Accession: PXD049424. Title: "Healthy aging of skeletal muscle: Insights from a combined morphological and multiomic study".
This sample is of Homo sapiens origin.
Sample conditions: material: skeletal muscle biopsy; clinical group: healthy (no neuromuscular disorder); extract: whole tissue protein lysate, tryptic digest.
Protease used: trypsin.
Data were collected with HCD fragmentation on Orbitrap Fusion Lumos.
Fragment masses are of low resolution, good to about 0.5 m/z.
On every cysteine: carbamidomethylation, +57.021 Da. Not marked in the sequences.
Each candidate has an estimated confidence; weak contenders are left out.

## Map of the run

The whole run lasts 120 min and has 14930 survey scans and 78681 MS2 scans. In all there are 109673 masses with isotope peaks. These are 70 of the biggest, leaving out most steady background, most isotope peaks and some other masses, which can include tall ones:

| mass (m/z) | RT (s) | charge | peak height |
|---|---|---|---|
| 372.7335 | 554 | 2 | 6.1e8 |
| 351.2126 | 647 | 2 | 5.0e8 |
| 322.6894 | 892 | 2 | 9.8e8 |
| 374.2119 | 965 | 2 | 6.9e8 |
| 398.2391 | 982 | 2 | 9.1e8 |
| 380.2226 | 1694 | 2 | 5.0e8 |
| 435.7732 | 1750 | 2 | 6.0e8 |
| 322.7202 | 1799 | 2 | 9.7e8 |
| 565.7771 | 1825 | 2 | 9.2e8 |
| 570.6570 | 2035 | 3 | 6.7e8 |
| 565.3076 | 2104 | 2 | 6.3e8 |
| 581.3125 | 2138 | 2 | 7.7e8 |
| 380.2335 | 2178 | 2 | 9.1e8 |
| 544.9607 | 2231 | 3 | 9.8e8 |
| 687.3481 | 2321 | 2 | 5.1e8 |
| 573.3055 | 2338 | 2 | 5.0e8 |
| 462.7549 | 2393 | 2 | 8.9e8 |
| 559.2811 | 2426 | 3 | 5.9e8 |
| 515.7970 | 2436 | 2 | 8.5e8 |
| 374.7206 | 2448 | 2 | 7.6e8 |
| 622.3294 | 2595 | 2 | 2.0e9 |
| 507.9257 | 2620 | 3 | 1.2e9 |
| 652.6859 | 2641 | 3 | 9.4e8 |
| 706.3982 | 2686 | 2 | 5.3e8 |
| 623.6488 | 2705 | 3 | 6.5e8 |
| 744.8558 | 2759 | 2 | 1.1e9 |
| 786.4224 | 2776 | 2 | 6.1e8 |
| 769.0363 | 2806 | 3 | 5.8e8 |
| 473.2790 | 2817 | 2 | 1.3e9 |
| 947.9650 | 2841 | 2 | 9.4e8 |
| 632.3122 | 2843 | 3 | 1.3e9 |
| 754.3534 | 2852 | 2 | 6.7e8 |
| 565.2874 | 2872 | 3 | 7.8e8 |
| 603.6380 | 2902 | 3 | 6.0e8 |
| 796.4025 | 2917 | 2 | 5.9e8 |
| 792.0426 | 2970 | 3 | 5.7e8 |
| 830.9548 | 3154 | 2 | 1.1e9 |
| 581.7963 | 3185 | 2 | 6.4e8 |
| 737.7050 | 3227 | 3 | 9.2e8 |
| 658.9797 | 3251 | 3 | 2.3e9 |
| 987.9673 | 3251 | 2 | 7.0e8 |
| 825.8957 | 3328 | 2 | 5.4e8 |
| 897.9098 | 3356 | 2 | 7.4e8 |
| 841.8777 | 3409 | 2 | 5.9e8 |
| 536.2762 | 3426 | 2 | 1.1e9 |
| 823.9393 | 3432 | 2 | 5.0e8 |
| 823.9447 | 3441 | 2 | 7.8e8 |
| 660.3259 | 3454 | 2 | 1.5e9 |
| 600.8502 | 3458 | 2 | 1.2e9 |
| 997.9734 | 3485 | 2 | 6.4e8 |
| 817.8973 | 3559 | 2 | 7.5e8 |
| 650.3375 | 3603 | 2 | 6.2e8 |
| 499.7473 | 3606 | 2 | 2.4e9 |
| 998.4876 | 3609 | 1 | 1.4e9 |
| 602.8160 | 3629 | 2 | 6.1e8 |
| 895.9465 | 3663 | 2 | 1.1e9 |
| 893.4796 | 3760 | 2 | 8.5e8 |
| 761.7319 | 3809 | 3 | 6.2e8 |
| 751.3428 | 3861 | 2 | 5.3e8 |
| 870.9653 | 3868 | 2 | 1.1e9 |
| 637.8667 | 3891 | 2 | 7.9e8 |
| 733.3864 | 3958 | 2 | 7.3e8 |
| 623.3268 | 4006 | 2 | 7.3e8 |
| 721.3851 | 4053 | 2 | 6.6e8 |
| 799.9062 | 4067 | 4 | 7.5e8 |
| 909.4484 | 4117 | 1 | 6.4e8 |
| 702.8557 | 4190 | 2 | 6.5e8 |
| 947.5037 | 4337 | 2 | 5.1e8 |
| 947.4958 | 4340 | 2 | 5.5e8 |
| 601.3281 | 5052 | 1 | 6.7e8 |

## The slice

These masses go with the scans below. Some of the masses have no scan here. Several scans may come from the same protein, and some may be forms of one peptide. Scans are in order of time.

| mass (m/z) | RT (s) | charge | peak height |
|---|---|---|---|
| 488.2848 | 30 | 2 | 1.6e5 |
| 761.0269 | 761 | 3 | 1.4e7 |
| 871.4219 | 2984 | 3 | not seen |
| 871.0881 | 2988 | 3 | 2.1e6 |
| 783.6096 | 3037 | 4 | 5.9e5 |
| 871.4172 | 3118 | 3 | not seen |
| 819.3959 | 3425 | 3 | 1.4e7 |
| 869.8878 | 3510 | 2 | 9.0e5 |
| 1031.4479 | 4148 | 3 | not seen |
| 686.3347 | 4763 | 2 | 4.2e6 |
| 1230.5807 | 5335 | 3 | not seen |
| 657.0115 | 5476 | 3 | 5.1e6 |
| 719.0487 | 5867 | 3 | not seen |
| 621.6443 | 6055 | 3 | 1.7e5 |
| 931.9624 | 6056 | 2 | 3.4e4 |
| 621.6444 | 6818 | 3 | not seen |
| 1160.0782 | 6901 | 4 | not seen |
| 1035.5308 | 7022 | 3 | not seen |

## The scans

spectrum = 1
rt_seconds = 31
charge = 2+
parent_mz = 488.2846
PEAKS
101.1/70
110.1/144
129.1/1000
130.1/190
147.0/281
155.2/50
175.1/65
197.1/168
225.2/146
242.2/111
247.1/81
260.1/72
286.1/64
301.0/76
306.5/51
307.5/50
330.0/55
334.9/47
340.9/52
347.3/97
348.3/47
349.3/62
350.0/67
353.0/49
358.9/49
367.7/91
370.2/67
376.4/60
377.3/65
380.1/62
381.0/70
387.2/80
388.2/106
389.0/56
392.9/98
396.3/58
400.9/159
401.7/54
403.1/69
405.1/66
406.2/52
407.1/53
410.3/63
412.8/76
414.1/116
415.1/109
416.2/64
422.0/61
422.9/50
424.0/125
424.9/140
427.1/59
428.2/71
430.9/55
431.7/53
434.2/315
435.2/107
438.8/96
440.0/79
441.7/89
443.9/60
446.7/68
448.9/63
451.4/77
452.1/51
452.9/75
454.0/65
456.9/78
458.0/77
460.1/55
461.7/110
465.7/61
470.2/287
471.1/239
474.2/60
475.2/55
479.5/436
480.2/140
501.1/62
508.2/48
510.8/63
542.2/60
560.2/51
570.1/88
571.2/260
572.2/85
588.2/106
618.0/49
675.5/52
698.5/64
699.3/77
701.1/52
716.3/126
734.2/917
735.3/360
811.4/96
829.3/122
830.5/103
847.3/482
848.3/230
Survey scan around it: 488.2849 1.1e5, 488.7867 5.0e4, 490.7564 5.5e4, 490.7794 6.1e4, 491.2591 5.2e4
Interpreted peaks: 147.0 (y1), 260.1 (y2), 434.2 (y4), 571.2 (y5), 734.2 (y6), 367.7 (y6^2+), 847.3 (y7), 405.1 (b3), 542.2 (b4), 716.3 (b6), 829.3 (b7), 129.1 (y1-H2O), 225.2 (b2-NH3), 387.2 (b3-H2O), 388.2 (b3-NH3), 699.3 (b6-NH3), 811.4 (b7-H2O), 479.5 (precursor-H2O^2+), 110.1 (Imm-H), 435.2 (y4 13C), 572.2 (y5 13C), 735.3 (y6 13C), 848.3 (y7 13C)
Potential peptides:
1. KIYHSSIK | 0.99
Source protein: Sarcalumenin (SRL, Q86TD4)

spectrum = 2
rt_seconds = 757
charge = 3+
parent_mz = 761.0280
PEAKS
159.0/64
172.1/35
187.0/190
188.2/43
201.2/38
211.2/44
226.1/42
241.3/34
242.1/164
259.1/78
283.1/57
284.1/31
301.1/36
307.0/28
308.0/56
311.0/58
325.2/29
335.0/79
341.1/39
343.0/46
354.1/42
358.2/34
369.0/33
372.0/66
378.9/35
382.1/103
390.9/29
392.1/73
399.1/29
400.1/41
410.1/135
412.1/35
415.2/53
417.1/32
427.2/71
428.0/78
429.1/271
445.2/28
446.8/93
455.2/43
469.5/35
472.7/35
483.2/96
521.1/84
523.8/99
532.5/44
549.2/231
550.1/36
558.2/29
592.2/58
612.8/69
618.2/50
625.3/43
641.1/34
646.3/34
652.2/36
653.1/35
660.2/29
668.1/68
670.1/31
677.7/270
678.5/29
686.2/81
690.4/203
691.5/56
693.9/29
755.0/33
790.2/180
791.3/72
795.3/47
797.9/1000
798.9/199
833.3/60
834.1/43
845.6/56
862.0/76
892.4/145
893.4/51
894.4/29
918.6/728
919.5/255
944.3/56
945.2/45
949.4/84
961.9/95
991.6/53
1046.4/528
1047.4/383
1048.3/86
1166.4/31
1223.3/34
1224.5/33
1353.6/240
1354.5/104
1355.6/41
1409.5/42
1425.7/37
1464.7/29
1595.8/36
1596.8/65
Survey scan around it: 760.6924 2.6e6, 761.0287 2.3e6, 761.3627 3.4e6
Interpreted peaks: -
Potential peptides: unknown

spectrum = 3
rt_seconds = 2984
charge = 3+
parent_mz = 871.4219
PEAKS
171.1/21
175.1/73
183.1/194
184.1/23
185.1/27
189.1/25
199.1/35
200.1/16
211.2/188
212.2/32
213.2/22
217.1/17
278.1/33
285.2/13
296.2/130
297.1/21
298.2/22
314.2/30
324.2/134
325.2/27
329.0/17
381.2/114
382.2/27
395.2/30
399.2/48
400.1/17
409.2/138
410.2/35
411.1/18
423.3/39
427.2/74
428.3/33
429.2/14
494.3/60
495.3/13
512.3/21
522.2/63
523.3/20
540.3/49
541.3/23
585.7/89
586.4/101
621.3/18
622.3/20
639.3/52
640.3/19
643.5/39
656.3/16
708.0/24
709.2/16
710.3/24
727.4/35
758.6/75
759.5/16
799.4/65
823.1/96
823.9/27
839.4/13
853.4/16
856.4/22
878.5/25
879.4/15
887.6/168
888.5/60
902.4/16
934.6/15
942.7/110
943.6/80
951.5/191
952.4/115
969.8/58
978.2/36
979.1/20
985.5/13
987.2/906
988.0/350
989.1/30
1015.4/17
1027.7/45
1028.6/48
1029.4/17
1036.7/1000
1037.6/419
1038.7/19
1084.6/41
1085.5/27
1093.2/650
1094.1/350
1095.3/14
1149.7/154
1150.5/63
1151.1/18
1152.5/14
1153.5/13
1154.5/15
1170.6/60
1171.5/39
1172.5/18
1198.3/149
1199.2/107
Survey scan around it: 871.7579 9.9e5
Interpreted peaks: 175.1 (y1), 727.4 (y6), 856.4 (y7), 1170.6 (y10), 585.7 (y10^2+), 643.5 (y11^2+), 708.0 (y12^2+), 758.6 (y13^2+), 823.1 (y14^2+), 887.6 (y15^2+), 951.5 (y16^2+), 987.2 (y17^2+), 1036.7 (y18^2+), 1093.2 (y19^2+), 1149.7 (y20^2+), 1198.3 (y21^2+), 314.2 (b3), 427.2 (b4), 540.3 (b5), 199.1 (b2-H2O), 296.2 (b3-H2O), 409.2 (b4-H2O), 522.2 (b5-H2O), 189.1 (a2), 942.7 (y16-H2O^2+ or b17^2+), 410.2 (b4-H2O 13C), 523.3 (b5-H2O 13C), 1171.5 (y10 13C)
Potential peptides:
1. ESPIIVAQEETEDANEEAPLRDR at M+1 | 0.90
Source protein: a variant or close relative of Sarcalumenin (SRL, Q86TD4)

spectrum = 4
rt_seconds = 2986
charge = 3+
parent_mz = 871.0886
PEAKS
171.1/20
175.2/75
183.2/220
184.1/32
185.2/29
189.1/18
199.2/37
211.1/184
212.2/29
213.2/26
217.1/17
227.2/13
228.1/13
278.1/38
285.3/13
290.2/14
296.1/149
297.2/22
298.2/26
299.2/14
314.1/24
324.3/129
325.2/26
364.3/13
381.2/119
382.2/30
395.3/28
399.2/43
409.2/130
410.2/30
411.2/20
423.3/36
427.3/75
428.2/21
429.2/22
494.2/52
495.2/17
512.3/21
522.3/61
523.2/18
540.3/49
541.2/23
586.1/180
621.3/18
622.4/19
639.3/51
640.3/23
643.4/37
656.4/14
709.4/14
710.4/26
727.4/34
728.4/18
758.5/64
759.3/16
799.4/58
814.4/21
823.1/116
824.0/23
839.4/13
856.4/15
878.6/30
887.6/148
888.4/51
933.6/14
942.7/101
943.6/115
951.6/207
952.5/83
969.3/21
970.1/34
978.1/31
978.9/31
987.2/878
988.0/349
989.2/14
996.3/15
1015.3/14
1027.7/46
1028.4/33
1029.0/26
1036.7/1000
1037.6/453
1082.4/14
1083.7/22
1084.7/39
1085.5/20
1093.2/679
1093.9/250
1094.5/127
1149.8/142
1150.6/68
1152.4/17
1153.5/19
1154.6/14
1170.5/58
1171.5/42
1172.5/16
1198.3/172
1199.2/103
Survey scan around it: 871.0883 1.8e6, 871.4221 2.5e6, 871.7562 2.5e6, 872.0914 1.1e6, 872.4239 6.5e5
Interpreted peaks: 175.2 (y1), 727.4 (y6), 1170.5 (y10), 643.4 (y11^2+), 758.5 (y13^2+), 823.1 (y14^2+), 887.6 (y15^2+), 951.6 (y16^2+), 987.2 (y17^2+), 1036.7 (y18^2+), 1093.2 (y19^2+), 1149.8 (y20^2+), 1198.3 (y21^2+), 314.1 (b3), 427.3 (b4), 540.3 (b5), 1083.7 (b20^2+), 199.2 (b2-H2O), 296.1 (b3-H2O), 409.2 (b4-H2O), 522.3 (b5-H2O), 586.1 (y10^2+ or y15-H2O^3+), 942.7 (y16-H2O^2+ or b17^2+), 410.2 (b4-H2O 13C), 523.2 (b5-H2O 13C), 728.4 (y6 13C), 1171.5 (y10 13C)
Potential peptides:
1. ESPIIVAQEETEDANEEAPLRDR | 0.99
Source protein: a variant or close relative of Sarcalumenin (SRL, Q86TD4)

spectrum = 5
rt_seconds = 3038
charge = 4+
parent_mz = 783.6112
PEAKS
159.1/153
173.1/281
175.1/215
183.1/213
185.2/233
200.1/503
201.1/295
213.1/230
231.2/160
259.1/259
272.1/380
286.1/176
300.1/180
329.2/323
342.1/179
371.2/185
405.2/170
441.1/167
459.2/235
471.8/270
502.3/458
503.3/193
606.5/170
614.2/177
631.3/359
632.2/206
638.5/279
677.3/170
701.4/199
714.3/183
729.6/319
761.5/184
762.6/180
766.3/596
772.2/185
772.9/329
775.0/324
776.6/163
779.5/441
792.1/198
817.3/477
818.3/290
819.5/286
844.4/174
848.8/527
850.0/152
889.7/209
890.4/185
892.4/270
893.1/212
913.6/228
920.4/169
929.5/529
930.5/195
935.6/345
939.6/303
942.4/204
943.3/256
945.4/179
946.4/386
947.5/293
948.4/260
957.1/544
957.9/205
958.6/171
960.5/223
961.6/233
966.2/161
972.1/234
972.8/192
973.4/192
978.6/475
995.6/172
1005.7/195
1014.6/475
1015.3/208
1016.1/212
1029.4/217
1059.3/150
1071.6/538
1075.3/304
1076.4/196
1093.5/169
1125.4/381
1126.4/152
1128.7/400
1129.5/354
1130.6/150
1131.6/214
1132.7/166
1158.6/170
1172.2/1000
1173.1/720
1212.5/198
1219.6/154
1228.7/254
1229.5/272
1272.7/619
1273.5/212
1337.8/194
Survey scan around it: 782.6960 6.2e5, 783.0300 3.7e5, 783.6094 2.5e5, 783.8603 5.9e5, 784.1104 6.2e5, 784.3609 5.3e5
Interpreted peaks: 175.1 (y1), 272.1 (y2), 371.2 (y3), 502.3 (y4), 631.3 (y5), 817.3 (y6), 946.4 (y7), 1075.3 (y8), 1212.5 (y9), 792.1 (y12^2+), 913.6 (y14^2+), 957.1 (y15^2+), 1014.6 (y16^2+), 1128.7 (y18^2+), 1172.2 (y19^2+), 1228.7 (y20^2+), 1337.8 (y22^2+), 200.1 (b2), 329.2 (b3), 960.5 (b17^2+), 1029.4 (b18^2+), 1093.5 (b19^2+), 729.6 (b19^3+), 183.1 (b2-NH3), 973.4 (b9-H2O), 844.4 (b15-H2O^2+), 1219.6 (b11 or y20-H2O^2+), 779.5 (precursor-H2O^4+), 159.1 (Imm-W), 503.3 (y4 13C), 818.3 (y6 13C), 947.5 (y7 13C), 1076.4 (y8 13C)
Potential peptides:
1. AKEEMSLSDLN[Deamidated]SQDRVDHEEWEMVPR | 0.75
2. AKEEMSLSDLNSQ[Deamidated]DRVDHEEWEMVPR | 0.10
Same sequence; the site is what is uncertain.
Source protein: Starch-binding domain-containing protein 1 (STBD1, O95210)

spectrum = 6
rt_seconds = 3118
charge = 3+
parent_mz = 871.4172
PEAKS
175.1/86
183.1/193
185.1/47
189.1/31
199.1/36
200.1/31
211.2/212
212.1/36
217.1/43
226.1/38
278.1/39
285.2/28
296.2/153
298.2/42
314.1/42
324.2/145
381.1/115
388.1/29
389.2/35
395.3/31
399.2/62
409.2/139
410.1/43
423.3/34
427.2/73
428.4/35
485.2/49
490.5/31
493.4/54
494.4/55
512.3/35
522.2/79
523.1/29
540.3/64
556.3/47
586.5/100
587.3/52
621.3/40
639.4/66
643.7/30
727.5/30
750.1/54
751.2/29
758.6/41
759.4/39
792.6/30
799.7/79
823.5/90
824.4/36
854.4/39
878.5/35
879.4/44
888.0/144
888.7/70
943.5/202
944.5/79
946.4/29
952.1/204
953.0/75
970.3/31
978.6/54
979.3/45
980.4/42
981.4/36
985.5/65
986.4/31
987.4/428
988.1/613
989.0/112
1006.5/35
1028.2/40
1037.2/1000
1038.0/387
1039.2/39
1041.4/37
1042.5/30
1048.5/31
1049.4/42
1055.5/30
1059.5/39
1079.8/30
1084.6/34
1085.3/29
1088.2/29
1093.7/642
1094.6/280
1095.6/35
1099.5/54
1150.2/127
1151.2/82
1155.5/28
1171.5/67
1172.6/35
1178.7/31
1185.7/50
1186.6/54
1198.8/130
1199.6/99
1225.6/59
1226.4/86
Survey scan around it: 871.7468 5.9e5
Relative to scan 4, the neutral mass is about 0.99 Da heavier. Shared peaks include that scan's b5, y1, y6, y14^2+, y15^2+, y17^2+, y18^2+ and y20^2+.
Interpreted peaks: 175.1 (y1), 727.5 (y6), 985.5 (y8), 1171.5 (y10), 823.5 (y14^2+), 888.0 (y15^2+), 952.1 (y16^2+), 987.4 (y17^2+), 1037.2 (y18^2+), 1093.7 (y19^2+), 1150.2 (y20^2+), 1198.8 (y21^2+), 217.1 (b2), 314.1 (b3), 427.2 (b4), 540.3 (b5), 199.1 (b2-H2O), 296.2 (b3-H2O), 409.2 (b4-H2O), 189.1 (a2), 586.5 (y10^2+ or y15-H2O^3+), 410.1 (b4-H2O 13C), 986.4 (y8 13C), 1172.6 (y10 13C)
Potential peptides:
1. ESPIIVAQEETEDAN[Deamidated]EEAPLRDR | 0.95
Source protein: a variant or close relative of Sarcalumenin (SRL, Q86TD4)

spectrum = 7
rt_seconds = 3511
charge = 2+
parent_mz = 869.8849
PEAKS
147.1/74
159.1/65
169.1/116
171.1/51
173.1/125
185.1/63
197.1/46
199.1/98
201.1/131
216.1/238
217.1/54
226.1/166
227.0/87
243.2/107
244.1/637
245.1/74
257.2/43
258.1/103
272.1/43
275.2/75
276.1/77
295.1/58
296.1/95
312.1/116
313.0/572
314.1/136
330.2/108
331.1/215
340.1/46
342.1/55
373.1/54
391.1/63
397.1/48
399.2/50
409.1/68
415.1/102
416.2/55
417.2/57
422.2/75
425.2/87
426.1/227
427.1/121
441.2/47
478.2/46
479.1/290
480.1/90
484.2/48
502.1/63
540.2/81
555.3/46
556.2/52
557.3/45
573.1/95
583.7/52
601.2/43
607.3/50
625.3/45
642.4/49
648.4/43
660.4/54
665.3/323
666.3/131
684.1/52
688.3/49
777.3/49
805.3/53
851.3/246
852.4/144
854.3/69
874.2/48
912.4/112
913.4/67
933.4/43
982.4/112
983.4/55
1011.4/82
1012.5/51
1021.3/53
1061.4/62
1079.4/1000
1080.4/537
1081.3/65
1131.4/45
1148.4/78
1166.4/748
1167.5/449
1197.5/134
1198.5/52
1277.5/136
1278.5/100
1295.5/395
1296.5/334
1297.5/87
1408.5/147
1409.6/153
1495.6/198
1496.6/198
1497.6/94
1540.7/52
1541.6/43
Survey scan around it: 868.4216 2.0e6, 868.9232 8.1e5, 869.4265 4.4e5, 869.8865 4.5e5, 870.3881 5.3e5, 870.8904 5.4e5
Interpreted peaks: 147.1 (y1), 275.2 (y2), 422.2 (y3), 479.1 (y4), 665.3 (y5), 851.3 (y7), 982.4 (y8), 1079.4 (y9), 540.2 (y9^2+), 1166.4 (y10), 583.7 (y10^2+), 1295.5 (y11), 1408.5 (y12), 1495.6 (y13), 244.1 (b2), 331.1 (b3), 573.1 (b5), 257.2 (y2-H2O), 258.1 (y2-NH3), 777.3 (y6-NH3), 1061.4 (y9-H2O), 1148.4 (y10-H2O), 1277.5 (y11-H2O), 226.1 (b2-H2O), 313.0 (b3-H2O), 426.1 (b4-H2O), 555.3 (b5-H2O), 556.2 (b5-NH3), 216.1 (a2), 159.1 (Imm-W), 480.1 (y4 13C), 666.3 (y5 13C), 852.4 (y7 13C), 983.4 (y8 13C), 1080.4 (y9 13C), 1167.5 (y10 13C), 1278.5 (y11-H2O 13C), 1296.5 (y11 13C), 1409.6 (y12 13C), 1496.6 (y13 13C)
Potential peptides:
1. NESLESPMGEWGFQK | 0.90
Source protein: Starch-binding domain-containing protein 1 (STBD1, O95210)

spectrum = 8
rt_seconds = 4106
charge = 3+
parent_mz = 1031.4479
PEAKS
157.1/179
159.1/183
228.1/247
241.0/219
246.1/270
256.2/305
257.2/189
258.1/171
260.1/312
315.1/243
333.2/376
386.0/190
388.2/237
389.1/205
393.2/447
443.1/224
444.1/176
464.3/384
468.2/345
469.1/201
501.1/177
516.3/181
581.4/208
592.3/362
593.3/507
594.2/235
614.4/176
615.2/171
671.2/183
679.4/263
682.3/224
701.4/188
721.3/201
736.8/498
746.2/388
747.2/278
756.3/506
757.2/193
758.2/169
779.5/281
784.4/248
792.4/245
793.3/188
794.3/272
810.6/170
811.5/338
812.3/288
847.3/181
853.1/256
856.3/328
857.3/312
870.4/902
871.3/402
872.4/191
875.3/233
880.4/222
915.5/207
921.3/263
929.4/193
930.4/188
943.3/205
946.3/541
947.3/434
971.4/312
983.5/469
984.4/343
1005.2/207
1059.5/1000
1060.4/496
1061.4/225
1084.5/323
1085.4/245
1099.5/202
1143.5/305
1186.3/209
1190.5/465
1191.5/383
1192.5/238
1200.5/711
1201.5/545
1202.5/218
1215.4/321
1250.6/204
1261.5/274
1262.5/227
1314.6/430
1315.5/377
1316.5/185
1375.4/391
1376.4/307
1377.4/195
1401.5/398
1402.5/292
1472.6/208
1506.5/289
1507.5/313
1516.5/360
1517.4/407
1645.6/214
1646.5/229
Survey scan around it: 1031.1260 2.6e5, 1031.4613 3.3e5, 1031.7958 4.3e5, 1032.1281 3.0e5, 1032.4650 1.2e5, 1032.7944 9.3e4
Interpreted peaks: 333.2 (y2), 592.3 (y4), 721.3 (y5), 792.4 (y6), 921.3 (y7), 1084.5 (y8), 1215.4 (y9), 1375.4 (y10), 1506.5 (y11), 810.6 (y12^2+), 946.3 (y22^3+), 256.2 (b2), 468.2 (b4), 581.4 (b5), 682.3 (b6), 811.5 (b7), 971.4 (b8), 1099.5 (b9), 679.4 (b11^2+), 1472.6 (b12), 736.8 (b12^2+), 1186.3 (b19^2+), 1250.6 (b20^2+), 315.1 (y2-H2O), 794.3 (b7-NH3), 784.4 (b13-H2O^2+), 228.1 (a2), 159.1 (Imm-W), 1085.4 (y8 13C), 1376.4 (y10 13C), 1507.5 (y11 13C)
Potential peptides:
1. RVPDITECKEEDIMCMYEAEMQWK at M+1 | 0.85
Source protein: NADH dehydrogenase [ubiquinone] 1 beta subcomplex subunit 10 (NDUFB10, O96000)

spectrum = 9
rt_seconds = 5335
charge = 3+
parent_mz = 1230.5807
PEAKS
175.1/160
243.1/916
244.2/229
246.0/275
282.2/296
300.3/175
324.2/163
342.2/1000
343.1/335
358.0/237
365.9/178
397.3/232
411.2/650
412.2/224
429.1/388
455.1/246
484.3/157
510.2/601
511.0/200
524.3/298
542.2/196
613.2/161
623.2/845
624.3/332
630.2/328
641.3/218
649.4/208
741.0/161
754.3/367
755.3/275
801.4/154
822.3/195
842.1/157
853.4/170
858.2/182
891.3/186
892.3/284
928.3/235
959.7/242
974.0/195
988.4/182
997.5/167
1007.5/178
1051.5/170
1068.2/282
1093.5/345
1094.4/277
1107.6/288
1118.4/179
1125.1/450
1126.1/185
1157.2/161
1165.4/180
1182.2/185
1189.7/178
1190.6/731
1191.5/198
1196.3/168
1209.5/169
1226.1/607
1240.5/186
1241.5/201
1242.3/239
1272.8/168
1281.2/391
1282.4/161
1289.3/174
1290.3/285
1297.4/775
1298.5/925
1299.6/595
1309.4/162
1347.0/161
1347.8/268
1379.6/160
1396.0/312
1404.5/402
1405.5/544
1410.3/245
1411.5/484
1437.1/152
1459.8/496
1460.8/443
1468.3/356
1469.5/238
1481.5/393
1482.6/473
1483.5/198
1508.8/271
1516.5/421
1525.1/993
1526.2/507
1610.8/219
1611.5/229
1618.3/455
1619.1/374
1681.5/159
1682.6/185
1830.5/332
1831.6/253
Interpreted peaks: -
Potential peptides: unidentified

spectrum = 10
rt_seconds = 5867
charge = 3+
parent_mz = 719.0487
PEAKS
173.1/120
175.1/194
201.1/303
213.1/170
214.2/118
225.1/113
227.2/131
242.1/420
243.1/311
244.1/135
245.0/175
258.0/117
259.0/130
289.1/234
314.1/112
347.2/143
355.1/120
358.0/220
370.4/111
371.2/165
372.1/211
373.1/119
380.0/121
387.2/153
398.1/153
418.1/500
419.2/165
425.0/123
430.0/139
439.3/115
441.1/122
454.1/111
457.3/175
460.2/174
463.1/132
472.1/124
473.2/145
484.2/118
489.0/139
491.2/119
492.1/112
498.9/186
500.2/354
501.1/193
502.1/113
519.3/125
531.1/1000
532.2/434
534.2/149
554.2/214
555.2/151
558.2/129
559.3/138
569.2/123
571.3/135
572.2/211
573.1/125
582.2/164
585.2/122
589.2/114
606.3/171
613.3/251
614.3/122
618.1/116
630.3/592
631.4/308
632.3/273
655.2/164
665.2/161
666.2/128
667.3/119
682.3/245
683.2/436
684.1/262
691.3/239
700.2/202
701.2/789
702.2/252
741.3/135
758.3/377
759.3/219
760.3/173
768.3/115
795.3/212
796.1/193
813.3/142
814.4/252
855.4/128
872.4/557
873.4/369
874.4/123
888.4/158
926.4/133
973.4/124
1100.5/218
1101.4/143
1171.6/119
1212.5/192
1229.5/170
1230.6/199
Interpreted peaks: 175.1 (y1), 289.1 (y2), 418.1 (y3), 531.1 (y4), 630.3 (y5), 758.3 (y6), 872.4 (y7), 1100.5 (y9), 1229.5 (y10), 242.1 (b2), 371.2 (b3), 500.2 (b4), 613.3 (b5), 700.2 (b6), 813.3 (b7), 926.4 (b8), 741.3 (y6-NH3), 855.4 (y7-NH3), 225.1 (b2-NH3), 682.3 (b6-H2O), 419.2 (y3 13C), 532.2 (y4 13C), 614.3 (b5 13C), 631.4 (y5 13C), 759.3 (y6 13C), 873.4 (y7 13C), 1101.4 (y9 13C)
Potential peptides:
1. LQEEISLLEDLNQVIENR | 0.99
Source protein: Sarcalumenin (SRL, Q86TD4)

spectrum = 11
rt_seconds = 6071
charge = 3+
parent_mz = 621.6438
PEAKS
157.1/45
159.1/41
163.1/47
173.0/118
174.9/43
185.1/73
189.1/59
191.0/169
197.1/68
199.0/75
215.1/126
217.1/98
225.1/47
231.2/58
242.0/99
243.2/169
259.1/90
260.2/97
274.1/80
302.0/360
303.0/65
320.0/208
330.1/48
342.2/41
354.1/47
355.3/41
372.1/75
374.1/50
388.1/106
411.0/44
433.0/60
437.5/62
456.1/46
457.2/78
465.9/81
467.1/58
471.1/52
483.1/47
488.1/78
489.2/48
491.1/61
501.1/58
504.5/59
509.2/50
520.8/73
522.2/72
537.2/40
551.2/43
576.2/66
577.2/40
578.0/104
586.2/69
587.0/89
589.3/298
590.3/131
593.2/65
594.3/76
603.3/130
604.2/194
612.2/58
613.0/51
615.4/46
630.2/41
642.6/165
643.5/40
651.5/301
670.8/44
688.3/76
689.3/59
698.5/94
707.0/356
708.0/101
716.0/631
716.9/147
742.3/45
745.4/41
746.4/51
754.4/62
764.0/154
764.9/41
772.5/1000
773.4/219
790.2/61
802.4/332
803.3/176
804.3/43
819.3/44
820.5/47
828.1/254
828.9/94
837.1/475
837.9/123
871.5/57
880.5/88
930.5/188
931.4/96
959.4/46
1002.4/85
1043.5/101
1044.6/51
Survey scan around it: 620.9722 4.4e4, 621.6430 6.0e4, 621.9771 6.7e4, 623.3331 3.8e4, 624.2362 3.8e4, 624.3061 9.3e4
Interpreted peaks: 260.2 (y2), 259.1 (y5^2+), 930.5 (y8), 465.9 (y8^2+), 1043.5 (y9), 587.0 (y10^2+), 772.5 (y13^2+), 837.1 (y14^2+), 802.4 (b13^2+), 243.2 (y2-NH3), 578.0 (y10-H2O^2+), 764.0 (y13-H2O^2+), 931.4 (y8 13C), 1044.6 (y9 13C)
Potential peptides:
1. [Acetyl]-M[Oxidation]EEDQELERKISGLK | 0.85
Source protein: DNA-directed RNA polymerases I and III subunit RPAC2 (POLR1D, P0DPB6)

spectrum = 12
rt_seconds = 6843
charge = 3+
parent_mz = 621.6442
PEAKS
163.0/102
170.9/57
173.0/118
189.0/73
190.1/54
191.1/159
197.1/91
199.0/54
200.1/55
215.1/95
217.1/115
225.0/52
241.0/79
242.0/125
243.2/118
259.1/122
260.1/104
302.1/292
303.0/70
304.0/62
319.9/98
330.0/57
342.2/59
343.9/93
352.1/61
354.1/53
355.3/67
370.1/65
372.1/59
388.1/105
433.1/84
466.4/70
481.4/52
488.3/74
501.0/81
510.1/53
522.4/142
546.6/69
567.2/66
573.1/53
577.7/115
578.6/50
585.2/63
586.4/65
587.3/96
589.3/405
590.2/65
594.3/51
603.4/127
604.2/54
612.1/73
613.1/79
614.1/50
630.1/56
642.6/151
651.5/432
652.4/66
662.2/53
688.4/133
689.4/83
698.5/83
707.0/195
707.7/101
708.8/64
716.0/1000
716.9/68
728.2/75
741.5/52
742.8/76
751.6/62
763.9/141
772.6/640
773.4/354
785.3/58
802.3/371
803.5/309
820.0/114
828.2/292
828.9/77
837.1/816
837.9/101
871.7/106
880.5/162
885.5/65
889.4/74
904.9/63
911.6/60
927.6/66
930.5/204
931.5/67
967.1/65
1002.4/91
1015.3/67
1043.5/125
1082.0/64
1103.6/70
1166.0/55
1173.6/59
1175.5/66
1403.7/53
Same precursor as scan 11, but 13 min later. Shared peaks include scan 11's b13^2+, y5^2+, y8, y9, y10^2+, y13^2+ and y14^2+.
Interpreted peaks: 259.1 (y5^2+), 930.5 (y8), 1043.5 (y9), 522.4 (y9^2+), 587.3 (y10^2+), 772.6 (y13^2+), 837.1 (y14^2+), 802.3 (b13^2+), 763.9 (y13-H2O^2+), 931.5 (y8 13C)
Potential peptides:
1. [Acetyl]-M[Oxidation]EEDQELERKISGLK | 0.90
Source protein: DNA-directed RNA polymerases I and III subunit RPAC2 (POLR1D, P0DPB6)

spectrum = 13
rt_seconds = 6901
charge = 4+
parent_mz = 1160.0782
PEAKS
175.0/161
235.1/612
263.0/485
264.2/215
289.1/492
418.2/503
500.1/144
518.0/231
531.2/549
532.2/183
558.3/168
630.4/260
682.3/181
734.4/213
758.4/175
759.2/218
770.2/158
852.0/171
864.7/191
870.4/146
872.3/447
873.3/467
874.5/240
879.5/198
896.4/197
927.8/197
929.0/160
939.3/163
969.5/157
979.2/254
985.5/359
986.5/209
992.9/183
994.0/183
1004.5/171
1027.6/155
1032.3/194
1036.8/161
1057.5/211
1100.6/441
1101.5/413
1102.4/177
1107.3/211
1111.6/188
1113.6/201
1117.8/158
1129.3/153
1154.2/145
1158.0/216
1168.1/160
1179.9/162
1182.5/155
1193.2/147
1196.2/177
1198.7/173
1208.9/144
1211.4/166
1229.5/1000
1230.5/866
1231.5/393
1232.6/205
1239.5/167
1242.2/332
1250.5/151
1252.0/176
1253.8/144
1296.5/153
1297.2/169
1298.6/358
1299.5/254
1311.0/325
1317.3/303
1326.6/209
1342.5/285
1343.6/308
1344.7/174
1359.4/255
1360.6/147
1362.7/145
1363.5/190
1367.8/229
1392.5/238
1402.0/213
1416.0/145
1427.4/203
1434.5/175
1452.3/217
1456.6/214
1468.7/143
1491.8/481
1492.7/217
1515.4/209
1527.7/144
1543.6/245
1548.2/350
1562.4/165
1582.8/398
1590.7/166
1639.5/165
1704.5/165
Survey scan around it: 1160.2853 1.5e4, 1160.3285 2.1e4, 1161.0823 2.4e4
Interpreted peaks: 175.0 (y1), 289.1 (y2), 418.2 (y3), 531.2 (y4), 630.4 (y5), 758.4 (y6), 872.3 (y7), 985.5 (y8), 1100.6 (y9), 1229.5 (y10), 1342.5 (y11), 1456.6 (y24^2+), 1562.4 (y26^2+), 263.0 (b2), 1242.2 (b20^2+), 1298.6 (b21^2+), 1362.7 (b22^2+), 1427.4 (b23^2+), 1491.8 (b24^2+), 1548.2 (b25^2+), 1582.8 (b26-H2O^2+), 235.1 (a2), 532.2 (y4 13C), 986.5 (y8 13C), 1230.5 (y10 13C)
Potential peptides:
1. VYVSSFWPQEYKPDTHQ[Deamidated]ELFLQEEISLLEDLNQVIENR | 0.20
2. VYVSSFWPQEYKPDTHQELFLQEEISLLEDLNQVIENR at M+1 | 0.20
3. VYVSSFWPQEYKPDTHQELFLQ[Deamidated]EEISLLEDLNQVIENR | 0.15
4. VYVSSFWPQ[Deamidated]EYKPDTHQELFLQEEISLLEDLNQVIENR | 0.10
Source protein: Sarcalumenin (SRL, Q86TD4), if the peptide is right

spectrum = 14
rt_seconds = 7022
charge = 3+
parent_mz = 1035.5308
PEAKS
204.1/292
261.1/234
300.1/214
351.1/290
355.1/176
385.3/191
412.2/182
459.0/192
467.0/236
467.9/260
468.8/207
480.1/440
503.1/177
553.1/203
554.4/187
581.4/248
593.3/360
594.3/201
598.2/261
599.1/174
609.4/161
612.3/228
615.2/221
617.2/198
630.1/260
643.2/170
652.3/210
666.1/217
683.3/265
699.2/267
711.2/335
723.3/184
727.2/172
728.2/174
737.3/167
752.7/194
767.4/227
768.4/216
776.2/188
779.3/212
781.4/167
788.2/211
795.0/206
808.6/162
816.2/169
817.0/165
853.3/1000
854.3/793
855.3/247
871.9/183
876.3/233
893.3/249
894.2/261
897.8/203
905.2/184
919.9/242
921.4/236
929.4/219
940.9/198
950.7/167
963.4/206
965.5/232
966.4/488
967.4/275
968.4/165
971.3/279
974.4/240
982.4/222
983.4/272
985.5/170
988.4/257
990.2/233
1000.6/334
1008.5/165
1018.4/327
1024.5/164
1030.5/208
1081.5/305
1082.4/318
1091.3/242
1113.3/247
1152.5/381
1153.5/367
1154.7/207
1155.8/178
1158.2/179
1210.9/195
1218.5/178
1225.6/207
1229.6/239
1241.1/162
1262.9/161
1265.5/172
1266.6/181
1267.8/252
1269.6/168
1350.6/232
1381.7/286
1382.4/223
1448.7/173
Interpreted peaks: 204.1 (y2), 351.1 (y3), 480.1 (y4), 593.3 (y5), 853.3 (y7), 966.4 (y8), 1081.5 (y9), 1152.5 (y10), 1265.5 (y11), 300.1 (b3), 598.2 (b6), 711.2 (b7), 982.4 (b10), 965.5 (b10-NH3), 967.4 (y8 13C)
Potential peptides:
1. EGLNALITVALDGPADSSDLADLPYIEFGK | 0.99
Source protein: Collagen alpha-6(VI) chain (COL6A6, A6NMZ7)

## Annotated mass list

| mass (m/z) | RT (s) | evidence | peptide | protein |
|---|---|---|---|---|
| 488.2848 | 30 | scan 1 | KIYHSSIK | SRL |
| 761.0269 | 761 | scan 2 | no label | - |
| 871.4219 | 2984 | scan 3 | ESPIIVAQEETEDANEEAPLRDR at M+1 | a variant or close relative of SRL |
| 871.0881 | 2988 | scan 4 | ESPIIVAQEETEDANEEAPLRDR | a variant or close relative of SRL |
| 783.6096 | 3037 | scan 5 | AKEEMSLSDLN[Deamidated]SQDRVDHEEWEMVPR (site uncertain) | STBD1 |
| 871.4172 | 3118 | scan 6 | ESPIIVAQEETEDAN[Deamidated]EEAPLRDR | a variant or close relative of SRL |
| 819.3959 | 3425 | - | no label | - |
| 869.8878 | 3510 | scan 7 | NESLESPMGEWGFQK | STBD1 |
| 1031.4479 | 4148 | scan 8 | RVPDITECKEEDIMCMYEAEMQWK at M+1 | NDUFB10 |
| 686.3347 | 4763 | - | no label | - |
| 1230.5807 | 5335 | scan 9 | no label | - |
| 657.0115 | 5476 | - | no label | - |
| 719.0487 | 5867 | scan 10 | LQEEISLLEDLNQVIENR | SRL |
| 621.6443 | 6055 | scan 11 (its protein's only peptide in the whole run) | [Acetyl]-M[Oxidation]EEDQELERKISGLK | POLR1D (rests on one peptide) |
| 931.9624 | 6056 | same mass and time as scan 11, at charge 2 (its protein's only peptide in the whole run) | [Acetyl]-M[Oxidation]EEDQELERKISGLK | POLR1D (rests on one peptide) |
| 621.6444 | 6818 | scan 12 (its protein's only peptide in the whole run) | [Acetyl]-M[Oxidation]EEDQELERKISGLK | POLR1D (rests on one peptide) |
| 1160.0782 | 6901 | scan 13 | VYVSSFWPQEYKPDTHQ[Deamidated]ELFLQEEISLLEDLNQVIENR (only a guess) | SRL, if the peptide is right |
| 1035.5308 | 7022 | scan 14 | EGLNALITVALDGPADSSDLADLPYIEFGK | COL6A6 |

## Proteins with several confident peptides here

- Scans 1, 3, 4, 6 and 10: 3 peptides of Sarcalumenin (SRL, Q86TD4) or of its close relatives. Scan 13 may belong here too.
- Scans 5 and 7: 2 peptides of Starch-binding domain-containing protein 1 (STBD1, O95210). These scans cover residues 143-157 and 183-208 of its 358 residues.